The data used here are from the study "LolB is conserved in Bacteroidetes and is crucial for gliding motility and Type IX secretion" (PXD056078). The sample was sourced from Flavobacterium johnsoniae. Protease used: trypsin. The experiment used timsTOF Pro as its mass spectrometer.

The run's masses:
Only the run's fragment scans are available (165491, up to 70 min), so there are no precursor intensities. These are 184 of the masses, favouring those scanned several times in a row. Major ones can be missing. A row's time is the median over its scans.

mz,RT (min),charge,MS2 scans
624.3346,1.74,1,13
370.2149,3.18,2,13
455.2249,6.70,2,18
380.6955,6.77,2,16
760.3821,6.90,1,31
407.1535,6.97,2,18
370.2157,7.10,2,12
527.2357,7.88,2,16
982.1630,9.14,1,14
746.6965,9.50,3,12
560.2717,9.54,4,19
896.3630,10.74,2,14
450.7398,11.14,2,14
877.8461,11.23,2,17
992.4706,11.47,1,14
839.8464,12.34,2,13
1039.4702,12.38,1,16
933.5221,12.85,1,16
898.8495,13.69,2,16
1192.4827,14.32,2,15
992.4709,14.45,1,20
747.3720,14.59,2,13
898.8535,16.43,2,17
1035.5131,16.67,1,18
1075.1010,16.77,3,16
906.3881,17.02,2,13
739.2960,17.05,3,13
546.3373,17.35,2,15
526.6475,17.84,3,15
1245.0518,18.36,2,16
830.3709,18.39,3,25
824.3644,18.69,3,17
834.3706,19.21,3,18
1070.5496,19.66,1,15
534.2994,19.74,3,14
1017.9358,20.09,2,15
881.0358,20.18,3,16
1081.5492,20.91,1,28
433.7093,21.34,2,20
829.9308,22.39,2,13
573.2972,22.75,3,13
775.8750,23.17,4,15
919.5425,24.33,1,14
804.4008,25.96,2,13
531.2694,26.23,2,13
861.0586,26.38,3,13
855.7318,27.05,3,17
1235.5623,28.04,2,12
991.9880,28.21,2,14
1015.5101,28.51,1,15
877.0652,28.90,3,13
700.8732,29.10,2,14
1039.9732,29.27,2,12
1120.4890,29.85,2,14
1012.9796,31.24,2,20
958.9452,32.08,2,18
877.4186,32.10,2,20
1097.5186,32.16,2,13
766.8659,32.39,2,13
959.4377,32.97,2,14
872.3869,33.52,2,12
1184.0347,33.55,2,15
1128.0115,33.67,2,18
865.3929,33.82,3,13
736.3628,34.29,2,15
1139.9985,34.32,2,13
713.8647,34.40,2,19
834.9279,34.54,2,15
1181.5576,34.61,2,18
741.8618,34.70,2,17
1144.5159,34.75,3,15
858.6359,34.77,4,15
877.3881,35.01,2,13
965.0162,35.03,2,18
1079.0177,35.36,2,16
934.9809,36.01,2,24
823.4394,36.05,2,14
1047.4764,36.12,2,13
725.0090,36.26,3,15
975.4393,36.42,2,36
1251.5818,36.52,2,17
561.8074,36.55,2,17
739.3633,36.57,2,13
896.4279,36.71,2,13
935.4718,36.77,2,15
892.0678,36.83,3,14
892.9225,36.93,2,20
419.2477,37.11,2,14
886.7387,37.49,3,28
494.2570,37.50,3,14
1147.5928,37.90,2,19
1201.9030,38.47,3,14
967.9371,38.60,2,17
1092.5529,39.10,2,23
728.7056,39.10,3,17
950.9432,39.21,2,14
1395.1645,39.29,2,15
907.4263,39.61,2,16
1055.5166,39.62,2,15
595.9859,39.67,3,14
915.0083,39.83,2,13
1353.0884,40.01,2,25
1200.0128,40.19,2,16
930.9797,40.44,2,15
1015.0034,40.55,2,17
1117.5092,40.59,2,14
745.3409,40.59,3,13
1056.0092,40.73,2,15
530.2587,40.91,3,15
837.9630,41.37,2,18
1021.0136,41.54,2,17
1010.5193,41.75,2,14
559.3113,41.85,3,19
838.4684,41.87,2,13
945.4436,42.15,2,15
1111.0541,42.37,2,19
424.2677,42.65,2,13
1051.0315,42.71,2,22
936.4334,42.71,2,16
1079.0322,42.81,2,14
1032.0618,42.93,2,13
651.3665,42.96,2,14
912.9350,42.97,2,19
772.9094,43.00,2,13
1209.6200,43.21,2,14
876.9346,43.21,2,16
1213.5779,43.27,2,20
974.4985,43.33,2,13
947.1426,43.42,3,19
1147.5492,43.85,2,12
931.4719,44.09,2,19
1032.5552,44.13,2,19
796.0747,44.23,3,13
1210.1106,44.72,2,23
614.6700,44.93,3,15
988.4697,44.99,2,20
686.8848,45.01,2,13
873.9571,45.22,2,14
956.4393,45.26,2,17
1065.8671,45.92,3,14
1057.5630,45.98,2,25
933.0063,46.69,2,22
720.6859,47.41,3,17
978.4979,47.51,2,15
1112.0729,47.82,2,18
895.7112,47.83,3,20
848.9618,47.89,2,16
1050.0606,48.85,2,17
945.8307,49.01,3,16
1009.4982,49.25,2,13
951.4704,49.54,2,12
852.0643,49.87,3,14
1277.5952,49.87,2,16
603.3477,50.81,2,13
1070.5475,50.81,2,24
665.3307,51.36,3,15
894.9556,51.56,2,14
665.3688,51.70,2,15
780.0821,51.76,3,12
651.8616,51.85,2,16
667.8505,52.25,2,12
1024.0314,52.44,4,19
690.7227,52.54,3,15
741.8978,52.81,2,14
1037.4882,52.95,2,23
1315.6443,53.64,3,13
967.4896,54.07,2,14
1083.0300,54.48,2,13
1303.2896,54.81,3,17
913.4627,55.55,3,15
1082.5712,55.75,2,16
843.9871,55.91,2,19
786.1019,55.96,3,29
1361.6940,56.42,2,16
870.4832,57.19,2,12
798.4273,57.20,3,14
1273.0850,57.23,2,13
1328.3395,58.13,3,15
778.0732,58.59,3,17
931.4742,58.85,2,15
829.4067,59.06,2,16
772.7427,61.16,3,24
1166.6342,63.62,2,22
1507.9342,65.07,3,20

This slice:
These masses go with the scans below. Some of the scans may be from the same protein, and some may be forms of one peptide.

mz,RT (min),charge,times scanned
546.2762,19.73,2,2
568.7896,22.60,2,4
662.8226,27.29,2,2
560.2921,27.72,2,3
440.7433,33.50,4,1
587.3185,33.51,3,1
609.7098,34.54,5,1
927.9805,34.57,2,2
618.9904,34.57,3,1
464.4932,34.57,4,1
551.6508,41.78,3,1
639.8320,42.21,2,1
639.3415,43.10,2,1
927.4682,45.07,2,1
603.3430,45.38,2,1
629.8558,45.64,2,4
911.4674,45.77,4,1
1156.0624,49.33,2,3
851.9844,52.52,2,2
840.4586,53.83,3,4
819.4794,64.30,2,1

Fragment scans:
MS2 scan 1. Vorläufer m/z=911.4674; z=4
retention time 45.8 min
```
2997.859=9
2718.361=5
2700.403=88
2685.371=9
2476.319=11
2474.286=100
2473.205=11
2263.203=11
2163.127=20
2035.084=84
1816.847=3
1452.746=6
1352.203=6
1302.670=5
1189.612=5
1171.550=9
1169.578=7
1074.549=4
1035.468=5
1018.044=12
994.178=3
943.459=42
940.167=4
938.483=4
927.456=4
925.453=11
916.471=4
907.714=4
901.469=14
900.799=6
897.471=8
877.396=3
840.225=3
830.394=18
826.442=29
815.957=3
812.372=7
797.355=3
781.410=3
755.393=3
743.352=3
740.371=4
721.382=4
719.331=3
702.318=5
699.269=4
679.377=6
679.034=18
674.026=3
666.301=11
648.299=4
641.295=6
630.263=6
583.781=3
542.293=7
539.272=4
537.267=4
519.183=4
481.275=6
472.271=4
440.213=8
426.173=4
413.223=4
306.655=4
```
Hits:
* TVINNC(+57.02)QIPEPNVEPAAAAVIINSDADLDKSVHK - 60%
Identified fragments: 440.21: internal EPNV, 481.28: internal PAAAAV, 537.27: internal PEPNV, 542.29: b_5, 679.03: y_20(3+), 702.32: b_6, 721.38: y_13(2+), 812.37: b_7-H2O, 830.39: b_7, 900.80: y_26(3+), 925.45: b_8-H2O, 938.48: y_27(3+), 943.46: b_8, 1018.04: y_20(2+), 1169.58: b_10, 2035.08: y_20, 2263.20: y_22, 2474.29: y_24, 2685.37: b_26-NH3, 2700.40: y_26

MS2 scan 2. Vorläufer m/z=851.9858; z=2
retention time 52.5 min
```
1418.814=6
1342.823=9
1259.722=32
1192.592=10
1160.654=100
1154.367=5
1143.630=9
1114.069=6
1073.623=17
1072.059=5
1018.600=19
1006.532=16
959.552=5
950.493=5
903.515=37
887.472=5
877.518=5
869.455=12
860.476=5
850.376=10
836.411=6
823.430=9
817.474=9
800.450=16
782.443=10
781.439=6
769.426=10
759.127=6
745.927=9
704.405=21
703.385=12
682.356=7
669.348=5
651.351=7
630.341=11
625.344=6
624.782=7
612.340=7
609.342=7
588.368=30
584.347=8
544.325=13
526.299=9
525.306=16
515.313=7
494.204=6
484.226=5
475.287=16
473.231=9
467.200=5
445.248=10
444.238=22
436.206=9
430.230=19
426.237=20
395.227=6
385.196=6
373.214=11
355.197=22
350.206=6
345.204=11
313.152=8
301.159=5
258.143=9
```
Hits:
* TIASAVSGLSLDILQSK - 99%
Identified fragments: 258.14: internal SAV, 355.20: b_4-H2O, 373.21: b_4, 426.24: b_5-H2O, 444.24: b_5, 475.29: y_4, 525.31: b_6-H2O, 588.37: y_5, 612.34: b_7-H2O, 630.34: b_7, 669.35: b_8-H2O, 703.39: y_6, 782.44: b_9-H2O, 800.45: b_9, 887.47: b_10, 903.52: y_8, 1073.62: y_10, 1143.63: y_11-NH3, 1160.65: y_11, 1259.72: y_12

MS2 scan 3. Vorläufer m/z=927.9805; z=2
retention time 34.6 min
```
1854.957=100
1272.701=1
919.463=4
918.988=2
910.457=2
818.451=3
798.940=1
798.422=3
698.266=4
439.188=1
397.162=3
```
Hits:
* MQHWDILLSNQVDKK - 90%
Identified fragments: 397.16: b_3, 698.27: b_5, 798.42: y_13(2+), 919.46: prec-NH3(2+), 1272.70: y_11

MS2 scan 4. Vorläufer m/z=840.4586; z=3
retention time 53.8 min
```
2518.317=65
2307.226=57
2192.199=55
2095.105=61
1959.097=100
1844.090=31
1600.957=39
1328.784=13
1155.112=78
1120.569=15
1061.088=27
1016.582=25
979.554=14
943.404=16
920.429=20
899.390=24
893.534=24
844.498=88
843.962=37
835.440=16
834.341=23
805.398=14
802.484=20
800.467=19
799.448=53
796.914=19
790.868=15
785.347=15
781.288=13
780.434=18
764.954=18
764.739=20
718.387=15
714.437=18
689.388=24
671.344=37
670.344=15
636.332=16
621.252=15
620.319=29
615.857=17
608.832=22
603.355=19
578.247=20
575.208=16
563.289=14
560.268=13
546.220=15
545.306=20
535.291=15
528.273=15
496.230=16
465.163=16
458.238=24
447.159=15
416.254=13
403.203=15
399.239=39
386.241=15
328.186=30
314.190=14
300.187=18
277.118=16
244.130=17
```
Hits:
* IVDAYDGVSATVVGGVITLSGEIKR - 90%
Identified fragments: 244.13: internal GVS, 300.19: a_3, 328.19: b_3, 465.16: internal DAYD, 689.39: y_6, 714.44: y_14(2+), 764.95: y_15(2+), 800.47: y_16(2+), 802.48: y_7, 893.53: y_18(2+), 920.43: b_9, 979.55: y_20(2+), 1061.09: y_21(2+), 1328.78: y_13, 2192.20: y_22, 2307.23: y_23

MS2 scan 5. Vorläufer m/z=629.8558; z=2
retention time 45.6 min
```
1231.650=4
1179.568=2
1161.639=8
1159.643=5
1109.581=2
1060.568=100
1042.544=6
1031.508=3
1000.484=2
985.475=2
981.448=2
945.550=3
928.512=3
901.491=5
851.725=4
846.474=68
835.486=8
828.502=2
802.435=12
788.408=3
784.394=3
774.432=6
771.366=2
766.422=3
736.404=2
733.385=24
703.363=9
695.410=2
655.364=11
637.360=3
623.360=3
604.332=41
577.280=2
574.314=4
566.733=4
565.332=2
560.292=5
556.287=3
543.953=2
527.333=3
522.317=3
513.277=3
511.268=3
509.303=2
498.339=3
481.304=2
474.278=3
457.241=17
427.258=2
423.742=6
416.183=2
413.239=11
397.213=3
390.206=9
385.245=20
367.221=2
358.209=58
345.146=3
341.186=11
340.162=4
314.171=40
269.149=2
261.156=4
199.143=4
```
Hits:
* VVDVLEFVPNK - 99%
Identified fragments: 199.14: b_2, 261.16: y_2, 314.17: b_3, 341.19: y_3-NH3, 358.21: y_3, 385.25: a_4, 413.24: b_4, 423.74: y_7(2+), 427.26: internal VDVL, 637.36: b_6-H2O, 655.36: b_6, 733.39: y_6, 802.44: b_7, 846.47: y_7, 901.49: b_8, 928.51: y_8-NH3, 945.55: y_8, 1042.54: y_9-H2O, 1060.57: y_9, 1159.64: y_10

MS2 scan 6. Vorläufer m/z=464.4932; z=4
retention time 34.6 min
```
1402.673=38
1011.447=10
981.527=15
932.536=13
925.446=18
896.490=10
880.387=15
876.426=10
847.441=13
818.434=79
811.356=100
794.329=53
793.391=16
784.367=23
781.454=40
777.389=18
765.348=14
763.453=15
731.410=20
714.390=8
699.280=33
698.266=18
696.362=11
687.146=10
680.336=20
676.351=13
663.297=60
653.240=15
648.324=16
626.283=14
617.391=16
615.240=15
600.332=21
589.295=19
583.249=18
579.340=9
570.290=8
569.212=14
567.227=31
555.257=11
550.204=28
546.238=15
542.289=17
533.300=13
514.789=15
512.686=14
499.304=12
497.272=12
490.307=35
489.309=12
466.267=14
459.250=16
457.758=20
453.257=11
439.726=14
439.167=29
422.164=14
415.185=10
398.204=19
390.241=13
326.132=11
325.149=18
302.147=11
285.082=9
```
Hits:
* MQHWDILLSNQVDKK - 99%
Identified fragments: 390.24: y_3, 457.76: y_8-NH3(2+), 466.27: y_8(2+), 489.31: y_4, 555.26: a_4, 570.29: b_14(3+), 579.34: y_10(2+), 583.25: b_4, 600.33: y_5-NH3, 698.27: b_5, 714.39: y_6-NH3, 731.41: y_6, 794.33: b_6-NH3, 811.36: b_6, 818.43: y_7

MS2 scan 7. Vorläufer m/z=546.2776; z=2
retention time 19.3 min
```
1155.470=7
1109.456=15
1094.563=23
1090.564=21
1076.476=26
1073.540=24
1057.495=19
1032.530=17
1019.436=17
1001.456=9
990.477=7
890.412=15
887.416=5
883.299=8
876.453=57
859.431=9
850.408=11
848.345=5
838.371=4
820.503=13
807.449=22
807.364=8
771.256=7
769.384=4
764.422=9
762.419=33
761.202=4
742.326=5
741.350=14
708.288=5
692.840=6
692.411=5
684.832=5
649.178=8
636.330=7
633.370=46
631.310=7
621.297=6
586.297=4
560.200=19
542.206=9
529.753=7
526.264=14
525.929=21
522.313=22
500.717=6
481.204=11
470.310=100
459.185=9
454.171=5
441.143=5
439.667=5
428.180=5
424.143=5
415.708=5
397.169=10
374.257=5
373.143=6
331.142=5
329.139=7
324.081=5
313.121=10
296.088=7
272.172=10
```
Hits:
* TNNEYPVVR - 99%
Identified fragments: 459.19: b_4, 470.31: y_4, 633.37: y_5, 762.42: y_6, 859.43: y_7-NH3, 876.45: y_7

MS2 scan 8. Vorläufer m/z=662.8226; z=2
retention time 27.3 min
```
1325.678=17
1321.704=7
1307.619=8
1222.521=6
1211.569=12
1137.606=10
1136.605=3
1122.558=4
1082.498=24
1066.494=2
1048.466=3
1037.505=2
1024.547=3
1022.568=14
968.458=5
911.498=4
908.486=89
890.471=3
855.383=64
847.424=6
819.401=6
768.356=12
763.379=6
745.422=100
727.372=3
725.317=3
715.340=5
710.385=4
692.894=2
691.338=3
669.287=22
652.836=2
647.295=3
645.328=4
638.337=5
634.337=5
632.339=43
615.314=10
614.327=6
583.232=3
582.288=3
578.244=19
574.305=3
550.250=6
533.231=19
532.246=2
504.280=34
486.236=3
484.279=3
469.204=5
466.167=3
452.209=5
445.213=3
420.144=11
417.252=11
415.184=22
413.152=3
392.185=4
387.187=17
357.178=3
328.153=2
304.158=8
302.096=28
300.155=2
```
Hits:
* LENISVSYDER - 99%
Identified fragments: 304.16: y_2, 357.18: b_3, 669.29: y_5, 768.36: y_6, 855.38: y_7, 968.46: y_8, 1082.50: y_9, 1211.57: y_10
Likely co-fragmented peptide: DADLYIQSGNVK, charge 2, m/z 661.83; its peaks: 302.10: b_3, 415.18: b_4, 504.28: y_5, 578.24: b_5, 632.34: y_6, 745.42: y_7, 908.49: y_8

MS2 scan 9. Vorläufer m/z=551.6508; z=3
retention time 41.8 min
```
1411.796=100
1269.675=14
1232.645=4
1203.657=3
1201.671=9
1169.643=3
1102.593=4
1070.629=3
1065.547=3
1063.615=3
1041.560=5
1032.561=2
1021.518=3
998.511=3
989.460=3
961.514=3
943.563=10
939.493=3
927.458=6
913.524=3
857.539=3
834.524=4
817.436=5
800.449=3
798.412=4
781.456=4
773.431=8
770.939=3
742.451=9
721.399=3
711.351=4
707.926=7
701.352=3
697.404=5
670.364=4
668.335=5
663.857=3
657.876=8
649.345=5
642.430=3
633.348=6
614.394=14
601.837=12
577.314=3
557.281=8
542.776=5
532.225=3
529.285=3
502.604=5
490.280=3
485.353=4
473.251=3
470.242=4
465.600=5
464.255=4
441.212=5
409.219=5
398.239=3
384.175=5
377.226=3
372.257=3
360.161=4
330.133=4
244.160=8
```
Hits:
* LQPLMQSLQELKPK - 99%
Identified fragments: 372.26: y_3, 485.35: y_4, 557.28: internal PLMQS, 614.39: y_5, 657.88: y_11(2+), 670.36: internal PLMQSL, 697.40: y_12-H2O(2+), 742.45: y_6, 798.41: b_7, 1070.63: y_9, 1201.67: y_10, 1411.80: y_12

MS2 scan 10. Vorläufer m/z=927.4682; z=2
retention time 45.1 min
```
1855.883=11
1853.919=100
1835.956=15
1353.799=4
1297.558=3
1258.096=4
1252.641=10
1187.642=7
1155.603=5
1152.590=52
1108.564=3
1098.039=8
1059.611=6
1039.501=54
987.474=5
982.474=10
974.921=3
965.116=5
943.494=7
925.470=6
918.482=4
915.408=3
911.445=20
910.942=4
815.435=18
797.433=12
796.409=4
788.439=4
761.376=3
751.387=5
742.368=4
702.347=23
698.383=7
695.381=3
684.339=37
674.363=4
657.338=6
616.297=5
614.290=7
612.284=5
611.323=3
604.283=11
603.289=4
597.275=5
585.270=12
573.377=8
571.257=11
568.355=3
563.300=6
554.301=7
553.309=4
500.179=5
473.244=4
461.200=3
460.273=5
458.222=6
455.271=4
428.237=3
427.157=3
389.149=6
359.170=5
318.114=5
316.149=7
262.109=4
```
Hits:
* LMDAATVLGAC(+57.02)GTAYALR - 90%
Identified fragments: 318.11: internal MDA, 389.15: internal MDAA, 585.27: b_6-H2O, 603.29: b_6, 684.34: b_7-H2O, 702.35: b_7, 796.41: y_16-H2O(2+), 797.43: b_8-H2O, 815.44: b_8, 911.45: y_8, 925.47: b_10-H2O, 943.49: b_10, 982.47: y_9, 1039.50: y_10, 1152.59: y_11, 1853.92: prec

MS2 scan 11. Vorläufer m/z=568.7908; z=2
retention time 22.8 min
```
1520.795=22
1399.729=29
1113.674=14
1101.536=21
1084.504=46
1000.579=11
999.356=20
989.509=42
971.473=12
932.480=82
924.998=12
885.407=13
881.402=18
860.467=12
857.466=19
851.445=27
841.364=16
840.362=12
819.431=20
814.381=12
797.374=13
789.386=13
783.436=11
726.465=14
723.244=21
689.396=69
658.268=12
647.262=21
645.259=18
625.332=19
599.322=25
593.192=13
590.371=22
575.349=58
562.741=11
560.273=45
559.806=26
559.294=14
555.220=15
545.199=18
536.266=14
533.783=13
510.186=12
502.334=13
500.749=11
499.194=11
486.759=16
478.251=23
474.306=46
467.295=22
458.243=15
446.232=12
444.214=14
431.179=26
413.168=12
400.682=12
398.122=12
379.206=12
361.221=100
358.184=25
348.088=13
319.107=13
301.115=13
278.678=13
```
Hits:
* FGNENTISVR - 99%
Identified fragments: 301.12: internal GNE, 361.22: y_3, 474.31: y_4, 545.20: b_5-NH3, 560.27: prec-NH3(2+), 575.35: y_5, 645.26: b_6-H2O, 689.40: y_6, 932.48: y_8, 989.51: y_9

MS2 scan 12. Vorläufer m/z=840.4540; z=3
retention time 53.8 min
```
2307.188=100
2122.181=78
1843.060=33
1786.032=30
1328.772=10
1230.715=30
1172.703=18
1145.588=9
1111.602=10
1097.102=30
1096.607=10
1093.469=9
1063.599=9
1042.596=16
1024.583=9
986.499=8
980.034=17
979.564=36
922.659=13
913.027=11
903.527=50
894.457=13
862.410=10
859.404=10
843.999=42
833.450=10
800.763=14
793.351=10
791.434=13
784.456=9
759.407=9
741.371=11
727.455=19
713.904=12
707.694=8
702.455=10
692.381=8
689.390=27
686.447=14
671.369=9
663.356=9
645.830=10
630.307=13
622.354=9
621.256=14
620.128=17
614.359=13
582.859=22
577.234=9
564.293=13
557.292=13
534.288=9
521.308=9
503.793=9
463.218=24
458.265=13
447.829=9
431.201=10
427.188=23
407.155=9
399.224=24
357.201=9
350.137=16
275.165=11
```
The same precursor as scan 4 and at about the same time. The peaks in common include scan 4's y_6, y_13, y_20(2+) and y_23.
Hits:
* IVDAYDGVSATVVGGVITLSGEIKR - 90%
Identified fragments: 350.14: internal DAY, 399.22: b_4, 407.16: internal AYDG, 689.39: y_6, 784.46: y_7-H2O, 844.00: y_17(2+), 903.53: y_8, 913.03: y_19-H2O(2+), 979.56: y_20(2+), 1096.61: y_22(2+), 1145.59: y_23-NH3(2+), 1172.70: y_11, 1328.77: y_13, 1786.03: y_18, 1843.06: y_19, 2307.19: y_23

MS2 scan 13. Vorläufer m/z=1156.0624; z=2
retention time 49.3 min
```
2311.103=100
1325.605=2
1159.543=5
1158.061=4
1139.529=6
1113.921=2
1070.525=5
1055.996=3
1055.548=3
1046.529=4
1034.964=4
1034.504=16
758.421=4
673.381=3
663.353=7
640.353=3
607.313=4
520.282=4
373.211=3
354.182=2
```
Hits:
* IMPNIAAQFGESATC(+57.02)ISFPEK - 90%
Identified fragments: 373.21: y_3, 520.28: y_4, 607.31: y_5, 640.35: b_6, 1034.50: y_9-H2O, 1325.61: y_12

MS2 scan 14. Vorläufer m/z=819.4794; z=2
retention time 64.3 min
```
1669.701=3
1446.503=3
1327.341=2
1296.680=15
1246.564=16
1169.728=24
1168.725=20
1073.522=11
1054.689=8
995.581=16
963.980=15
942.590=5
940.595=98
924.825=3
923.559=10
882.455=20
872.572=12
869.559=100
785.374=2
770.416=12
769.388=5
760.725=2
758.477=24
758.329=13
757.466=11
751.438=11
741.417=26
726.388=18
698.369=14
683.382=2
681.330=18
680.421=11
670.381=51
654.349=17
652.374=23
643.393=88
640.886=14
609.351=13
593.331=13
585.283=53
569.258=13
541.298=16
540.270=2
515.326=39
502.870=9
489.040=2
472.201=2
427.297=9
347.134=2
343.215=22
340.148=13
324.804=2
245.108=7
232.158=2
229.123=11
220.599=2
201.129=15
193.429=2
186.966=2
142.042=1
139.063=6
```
Hits:
* DLIQDIAIIQLLNR - 90%
Identified fragments: 515.33: y_4, 585.28: b_5, 643.39: y_5, 670.38: a_6, 698.37: b_6, 869.56: y_7, 923.56: y_8-NH3, 940.60: y_8, 995.58: b_9, 1168.73: y_10, 1169.73: y_10 13C

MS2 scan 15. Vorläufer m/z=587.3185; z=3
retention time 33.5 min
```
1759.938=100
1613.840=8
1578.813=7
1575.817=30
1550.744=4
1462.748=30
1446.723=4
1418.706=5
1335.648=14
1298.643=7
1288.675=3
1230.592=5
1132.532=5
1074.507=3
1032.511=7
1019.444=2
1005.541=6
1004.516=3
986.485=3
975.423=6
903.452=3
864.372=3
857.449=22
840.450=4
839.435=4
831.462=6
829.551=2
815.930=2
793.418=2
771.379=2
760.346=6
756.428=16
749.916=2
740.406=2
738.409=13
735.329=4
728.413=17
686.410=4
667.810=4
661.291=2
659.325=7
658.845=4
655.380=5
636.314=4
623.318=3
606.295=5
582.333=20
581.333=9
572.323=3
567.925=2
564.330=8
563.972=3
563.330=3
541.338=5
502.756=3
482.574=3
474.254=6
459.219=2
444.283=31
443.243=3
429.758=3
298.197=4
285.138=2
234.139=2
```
Hits:
* ALIKDNTFEFHPISK - 99%
Identified fragments: 285.14: internal FH, 443.24: b_8-H2O(2+), 444.28: y_4, 459.22: internal KDNT, 502.76: y_8(2+), 541.34: b_5, 563.33: y_5-H2O, 581.33: y_5, 655.38: b_6, 658.85: b_11(2+), 667.81: y_11(2+), 728.41: y_6, 738.41: b_7-H2O, 756.43: b_7, 839.44: y_7-H2O, 857.45: y_7, 1004.52: y_8, 1298.64: b_11-H2O, 1462.75: y_12, 1575.82: y_13, 1613.84: b_14, 1759.94: prec

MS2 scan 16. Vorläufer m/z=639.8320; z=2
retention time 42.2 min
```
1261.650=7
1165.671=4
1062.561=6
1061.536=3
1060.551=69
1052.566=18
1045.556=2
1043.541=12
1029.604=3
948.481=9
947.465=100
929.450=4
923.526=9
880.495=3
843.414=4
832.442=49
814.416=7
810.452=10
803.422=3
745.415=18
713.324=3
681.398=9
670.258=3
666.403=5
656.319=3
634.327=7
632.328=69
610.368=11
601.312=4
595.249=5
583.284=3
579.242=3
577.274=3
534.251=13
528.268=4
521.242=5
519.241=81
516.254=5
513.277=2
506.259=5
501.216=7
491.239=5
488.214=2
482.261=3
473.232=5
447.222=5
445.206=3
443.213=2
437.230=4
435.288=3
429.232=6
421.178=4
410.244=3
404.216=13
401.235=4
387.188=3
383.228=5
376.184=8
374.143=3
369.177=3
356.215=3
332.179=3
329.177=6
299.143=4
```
Hits:
* AFIDSILN(+0.98)GEAK - 99%
Identified fragments: 329.18: y_3-H2O, 376.18: internal FID, 387.19: y_4-NH3, 404.22: y_4, 429.23: internal IDSI, 447.22: b_4, 506.26: a_5, 516.25: b_5-H2O, 519.24: y_5, 534.25: b_5, 632.33: y_6, 745.42: y_7, 814.42: y_8-H2O, 832.44: y_8, 929.45: y_9-H2O, 947.47: y_9, 1043.54: y_10-NH3, 1060.55: y_10, 1061.54: b_10

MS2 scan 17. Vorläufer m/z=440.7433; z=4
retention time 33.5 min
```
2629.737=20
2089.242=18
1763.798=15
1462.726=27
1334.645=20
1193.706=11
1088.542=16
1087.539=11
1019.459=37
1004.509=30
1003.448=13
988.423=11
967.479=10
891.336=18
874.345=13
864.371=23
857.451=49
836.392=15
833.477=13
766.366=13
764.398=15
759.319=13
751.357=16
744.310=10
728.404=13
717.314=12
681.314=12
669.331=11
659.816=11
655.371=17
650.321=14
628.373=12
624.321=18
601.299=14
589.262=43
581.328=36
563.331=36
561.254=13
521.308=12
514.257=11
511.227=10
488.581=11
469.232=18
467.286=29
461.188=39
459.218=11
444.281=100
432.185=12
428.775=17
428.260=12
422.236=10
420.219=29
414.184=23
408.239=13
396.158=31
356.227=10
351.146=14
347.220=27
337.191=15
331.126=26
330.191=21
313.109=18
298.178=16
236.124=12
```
The same neutral mass as scan 15, at another charge and at about the same time. Shared peaks include that scan's b_6, y_4, y_6, y_7, y_8 and y_12.
Hits:
* ALIKDNTFEFHPISK - 99%
Identified fragments: 331.13: internal DNT, 420.22: y_7-H2O(2+), 444.28: y_4, 459.22: internal KDNT, 511.23: internal EFHP, 563.33: y_5-H2O, 601.30: y_10-H2O(2+), 650.32: b_11-NH3(2+), 655.37: b_6, 728.40: y_6, 857.45: y_7, 1004.51: y_8, 1087.54: y_9-H2O, 1088.54: y_9-NH3, 1334.65: y_11, 1462.73: y_12

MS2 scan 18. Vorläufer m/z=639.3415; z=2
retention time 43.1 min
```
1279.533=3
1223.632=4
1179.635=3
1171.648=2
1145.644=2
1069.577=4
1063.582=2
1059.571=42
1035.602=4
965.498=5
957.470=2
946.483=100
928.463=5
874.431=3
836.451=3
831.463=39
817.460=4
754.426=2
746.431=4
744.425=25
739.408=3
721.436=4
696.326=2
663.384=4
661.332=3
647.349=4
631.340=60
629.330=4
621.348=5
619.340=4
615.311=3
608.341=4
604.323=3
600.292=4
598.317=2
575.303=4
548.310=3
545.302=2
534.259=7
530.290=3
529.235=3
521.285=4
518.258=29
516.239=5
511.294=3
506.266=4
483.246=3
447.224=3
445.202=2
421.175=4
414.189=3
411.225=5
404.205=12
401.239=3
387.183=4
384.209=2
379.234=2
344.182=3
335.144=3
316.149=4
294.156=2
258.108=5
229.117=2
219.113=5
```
Against scan 16, the neutral mass is about 0.98 Da lighter. The peaks in common include that scan's b_4 and b_5. Shifted by that mass: scan 16's y_5 to 518.26, y_6 to 631.34, y_7 to 744.43, y_8 to 831.46, y_9 to 946.48.
Hits:
* AFIDSILNGEAK - 99%
Identified fragments: 219.11: b_2, 229.12: internal ID, 258.11: internal GEA, 316.15: internal IDS, 387.18: y_4-NH3, 447.22: b_4, 506.27: a_5, 516.24: b_5-H2O, 518.26: y_5, 521.29: y_10-H2O(2+), 530.29: y_10(2+), 534.26: b_5, 629.33: b_6-H2O, 631.34: y_6, 647.35: b_6, 744.43: y_7, 831.46: y_8, 928.46: y_9-H2O, 946.48: y_9, 1059.57: y_10

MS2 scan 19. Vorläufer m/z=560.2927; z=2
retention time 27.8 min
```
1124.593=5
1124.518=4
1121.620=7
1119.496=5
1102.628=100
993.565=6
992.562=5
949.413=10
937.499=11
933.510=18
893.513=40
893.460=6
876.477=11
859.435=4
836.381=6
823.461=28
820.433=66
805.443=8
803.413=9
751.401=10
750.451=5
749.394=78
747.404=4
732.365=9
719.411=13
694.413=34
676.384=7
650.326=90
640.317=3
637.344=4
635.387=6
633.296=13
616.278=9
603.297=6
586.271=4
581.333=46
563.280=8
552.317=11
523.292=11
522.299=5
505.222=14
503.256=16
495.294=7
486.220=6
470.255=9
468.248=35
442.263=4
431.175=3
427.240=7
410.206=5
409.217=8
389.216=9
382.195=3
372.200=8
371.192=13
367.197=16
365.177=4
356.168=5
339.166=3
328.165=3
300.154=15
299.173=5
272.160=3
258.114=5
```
Hits:
* GELAVFNNQK - 99%
Identified fragments: 272.16: a_3, 300.15: b_3, 371.19: b_4, 389.22: y_3, 442.26: a_5, 470.26: b_5, 503.26: y_4, 633.30: y_5-NH3, 650.33: y_5, 732.37: y_6-NH3, 749.39: y_6, 803.41: y_7-NH3, 820.43: y_7, 933.51: y_8

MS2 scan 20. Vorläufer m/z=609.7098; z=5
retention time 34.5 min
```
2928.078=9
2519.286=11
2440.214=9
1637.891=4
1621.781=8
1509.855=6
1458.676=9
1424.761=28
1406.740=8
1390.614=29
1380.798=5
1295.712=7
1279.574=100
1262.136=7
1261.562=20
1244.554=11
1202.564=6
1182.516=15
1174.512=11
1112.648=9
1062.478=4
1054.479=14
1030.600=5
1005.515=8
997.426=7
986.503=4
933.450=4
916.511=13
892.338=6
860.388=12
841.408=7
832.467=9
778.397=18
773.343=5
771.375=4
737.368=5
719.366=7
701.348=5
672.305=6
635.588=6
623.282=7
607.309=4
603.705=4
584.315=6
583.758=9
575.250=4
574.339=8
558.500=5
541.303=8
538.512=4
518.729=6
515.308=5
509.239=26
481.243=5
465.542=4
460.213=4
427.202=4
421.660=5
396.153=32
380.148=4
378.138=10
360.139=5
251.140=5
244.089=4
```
Hits: unidentified

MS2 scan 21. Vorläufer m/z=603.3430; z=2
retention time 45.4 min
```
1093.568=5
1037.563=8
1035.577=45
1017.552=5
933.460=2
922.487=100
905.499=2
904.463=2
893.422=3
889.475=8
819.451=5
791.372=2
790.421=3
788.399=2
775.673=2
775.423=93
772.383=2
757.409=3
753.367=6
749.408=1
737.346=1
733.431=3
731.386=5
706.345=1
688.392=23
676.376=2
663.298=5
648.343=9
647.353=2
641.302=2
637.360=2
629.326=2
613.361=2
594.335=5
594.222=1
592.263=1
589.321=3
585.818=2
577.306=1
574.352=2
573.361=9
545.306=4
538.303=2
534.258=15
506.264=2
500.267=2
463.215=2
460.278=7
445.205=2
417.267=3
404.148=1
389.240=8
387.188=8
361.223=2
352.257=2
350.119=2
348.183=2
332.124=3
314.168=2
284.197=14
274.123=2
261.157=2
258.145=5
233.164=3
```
Hits:
* GILFSDIAIEK - 99%
Identified fragments: 258.15: y_2-H2O, 284.20: b_3, 387.19: internal SDIA, 389.24: y_3, 460.28: y_4, 573.36: y_5, 594.34: prec-H2O(2+), 688.39: y_6, 757.41: y_7-H2O, 775.42: y_7, 922.49: y_8, 1017.55: y_9-H2O, 1035.58: y_9

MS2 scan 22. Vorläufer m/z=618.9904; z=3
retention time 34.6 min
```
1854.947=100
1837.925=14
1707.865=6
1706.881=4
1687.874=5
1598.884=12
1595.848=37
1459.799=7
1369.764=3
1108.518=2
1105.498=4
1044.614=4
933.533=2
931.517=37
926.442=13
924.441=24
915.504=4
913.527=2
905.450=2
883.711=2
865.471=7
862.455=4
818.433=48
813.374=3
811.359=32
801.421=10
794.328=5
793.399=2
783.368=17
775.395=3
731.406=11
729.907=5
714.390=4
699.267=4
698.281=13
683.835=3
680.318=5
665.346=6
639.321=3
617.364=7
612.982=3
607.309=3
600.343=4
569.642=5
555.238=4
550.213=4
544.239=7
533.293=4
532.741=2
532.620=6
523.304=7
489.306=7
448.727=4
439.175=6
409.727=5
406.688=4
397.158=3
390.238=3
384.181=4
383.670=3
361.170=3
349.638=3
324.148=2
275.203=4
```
The same neutral mass as scan 6, in a different charge state and at about the same time. Shared peaks include scan 6's b_5, b_6, y_3, y_4, y_6 and y_7.
Hits:
* MQHWDILLSNQVDKK - 99%
Identified fragments: 275.20: y_2, 324.15: internal HW, 349.64: b_5(2+), 390.24: y_3, 397.16: b_3, 409.73: y_7(2+), 439.18: internal HWD, 489.31: y_4, 600.34: y_5-NH3, 612.98: prec-H2O(3+), 617.36: y_5, 683.84: b_11(2+), 698.28: b_5, 714.39: y_6-NH3, 729.91: y_12(2+), 731.41: y_6, 783.37: a_6, 794.33: b_6-NH3, 801.42: y_7-NH3, 811.36: b_6, 818.43: y_7, 862.46: y_14(2+), 913.53: y_8-H2O, 924.44: b_7, 931.52: y_8, 1044.61: y_9, 1595.85: y_13, 1706.88: y_14-NH3, 1854.95: prec

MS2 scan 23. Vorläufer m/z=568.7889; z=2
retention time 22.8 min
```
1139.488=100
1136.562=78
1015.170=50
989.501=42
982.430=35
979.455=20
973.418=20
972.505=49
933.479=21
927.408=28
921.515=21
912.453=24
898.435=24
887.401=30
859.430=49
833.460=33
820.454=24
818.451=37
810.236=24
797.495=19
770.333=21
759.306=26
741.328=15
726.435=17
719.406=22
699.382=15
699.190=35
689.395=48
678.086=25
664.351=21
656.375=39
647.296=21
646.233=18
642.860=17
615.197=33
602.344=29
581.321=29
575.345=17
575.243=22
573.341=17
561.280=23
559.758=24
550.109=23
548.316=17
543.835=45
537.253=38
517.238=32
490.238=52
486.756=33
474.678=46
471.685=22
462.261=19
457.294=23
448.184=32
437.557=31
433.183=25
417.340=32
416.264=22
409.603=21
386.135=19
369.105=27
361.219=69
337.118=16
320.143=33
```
The same precursor as scan 11 and at about the same time. Shared peaks include scan 11's y_3, y_5, y_6 and y_9.
Hits:
* FGNENTISVR - 90%
Identified fragments: 361.22: y_3, 448.18: b_4, 575.35: y_5, 689.40: y_6, 989.50: y_9

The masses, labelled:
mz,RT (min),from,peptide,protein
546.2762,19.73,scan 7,TNNEYPVVR,proC
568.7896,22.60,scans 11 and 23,FGNENTISVR,Candidate beta-glycosidase Glycoside hydrolase family 2 (A5FF86)
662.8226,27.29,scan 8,LENISVSYDER,ABC transporter related (A5FGL8)
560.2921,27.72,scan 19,GELAVFNNQK,ABC transporter related (A5FGL8)
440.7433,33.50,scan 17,ALIKDNTFEFHPISK,ABC transporter related (A5FGL8)
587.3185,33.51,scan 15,ALIKDNTFEFHPISK,ABC transporter related (A5FGL8)
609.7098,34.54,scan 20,unassigned,-
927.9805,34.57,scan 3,MQHWDILLSNQVDKK,ABC transporter related (A5FGL8)
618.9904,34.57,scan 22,MQHWDILLSNQVDKK,ABC transporter related (A5FGL8)
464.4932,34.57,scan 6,MQHWDILLSNQVDKK,ABC transporter related (A5FGL8)
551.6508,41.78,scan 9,LQPLMQSLQELKPK,Transport-associated protein (A5FB93)
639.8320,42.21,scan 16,AFIDSILN(+0.98)GEAK,ABC transporter related (A5FGL8)
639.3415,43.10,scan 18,AFIDSILNGEAK,ABC transporter related (A5FGL8)
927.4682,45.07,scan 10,LMDAATVLGAC(+57.02)GTAYALR,proC
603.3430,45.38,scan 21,GILFSDIAIEK,ABC transporter related (A5FGL8)
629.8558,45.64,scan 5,VVDVLEFVPNK,ABC transporter related (A5FGL8)
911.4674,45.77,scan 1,TVINNC(+57.02)QIPEPNVEPAAAAVIINSDADLDKSVHK (uncertain),"Transport-associated protein (A5FB93), if the peptide is right"
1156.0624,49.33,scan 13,IMPNIAAQFGESATC(+57.02)ISFPEK,proC
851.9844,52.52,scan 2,TIASAVSGLSLDILQSK,proC
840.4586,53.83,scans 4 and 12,IVDAYDGVSATVVGGVITLSGEIKR,Transport-associated protein (A5FB93)
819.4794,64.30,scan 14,DLIQDIAIIQLLNR,ABC transporter related (A5FGL8)

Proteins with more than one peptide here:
- Scans 2, 7, 10 and 13: 4 peptides of Pyrroline-5-carboxylate reductase (proC, A0A1M5R6N8). These scans cover residues 86-132 and 157-174 of its 258 residues.
- Scans 3, 5, 6, 8, 14, 15, 16, 17, 18, 19, 21 and 22: 8 peptides of ABC transporter related (Fjoh_2622, A5FGL8). These scans cover residues 1-48, 116-155 and 185-195 of its 413 residues.
- Scans 4, 9 and 12: 2 peptides of Transport-associated protein (Fjoh_4528, A5FB93). These scans cover residues 110-134 and 137-150 of its 159 residues. Scan 1 may belong here too.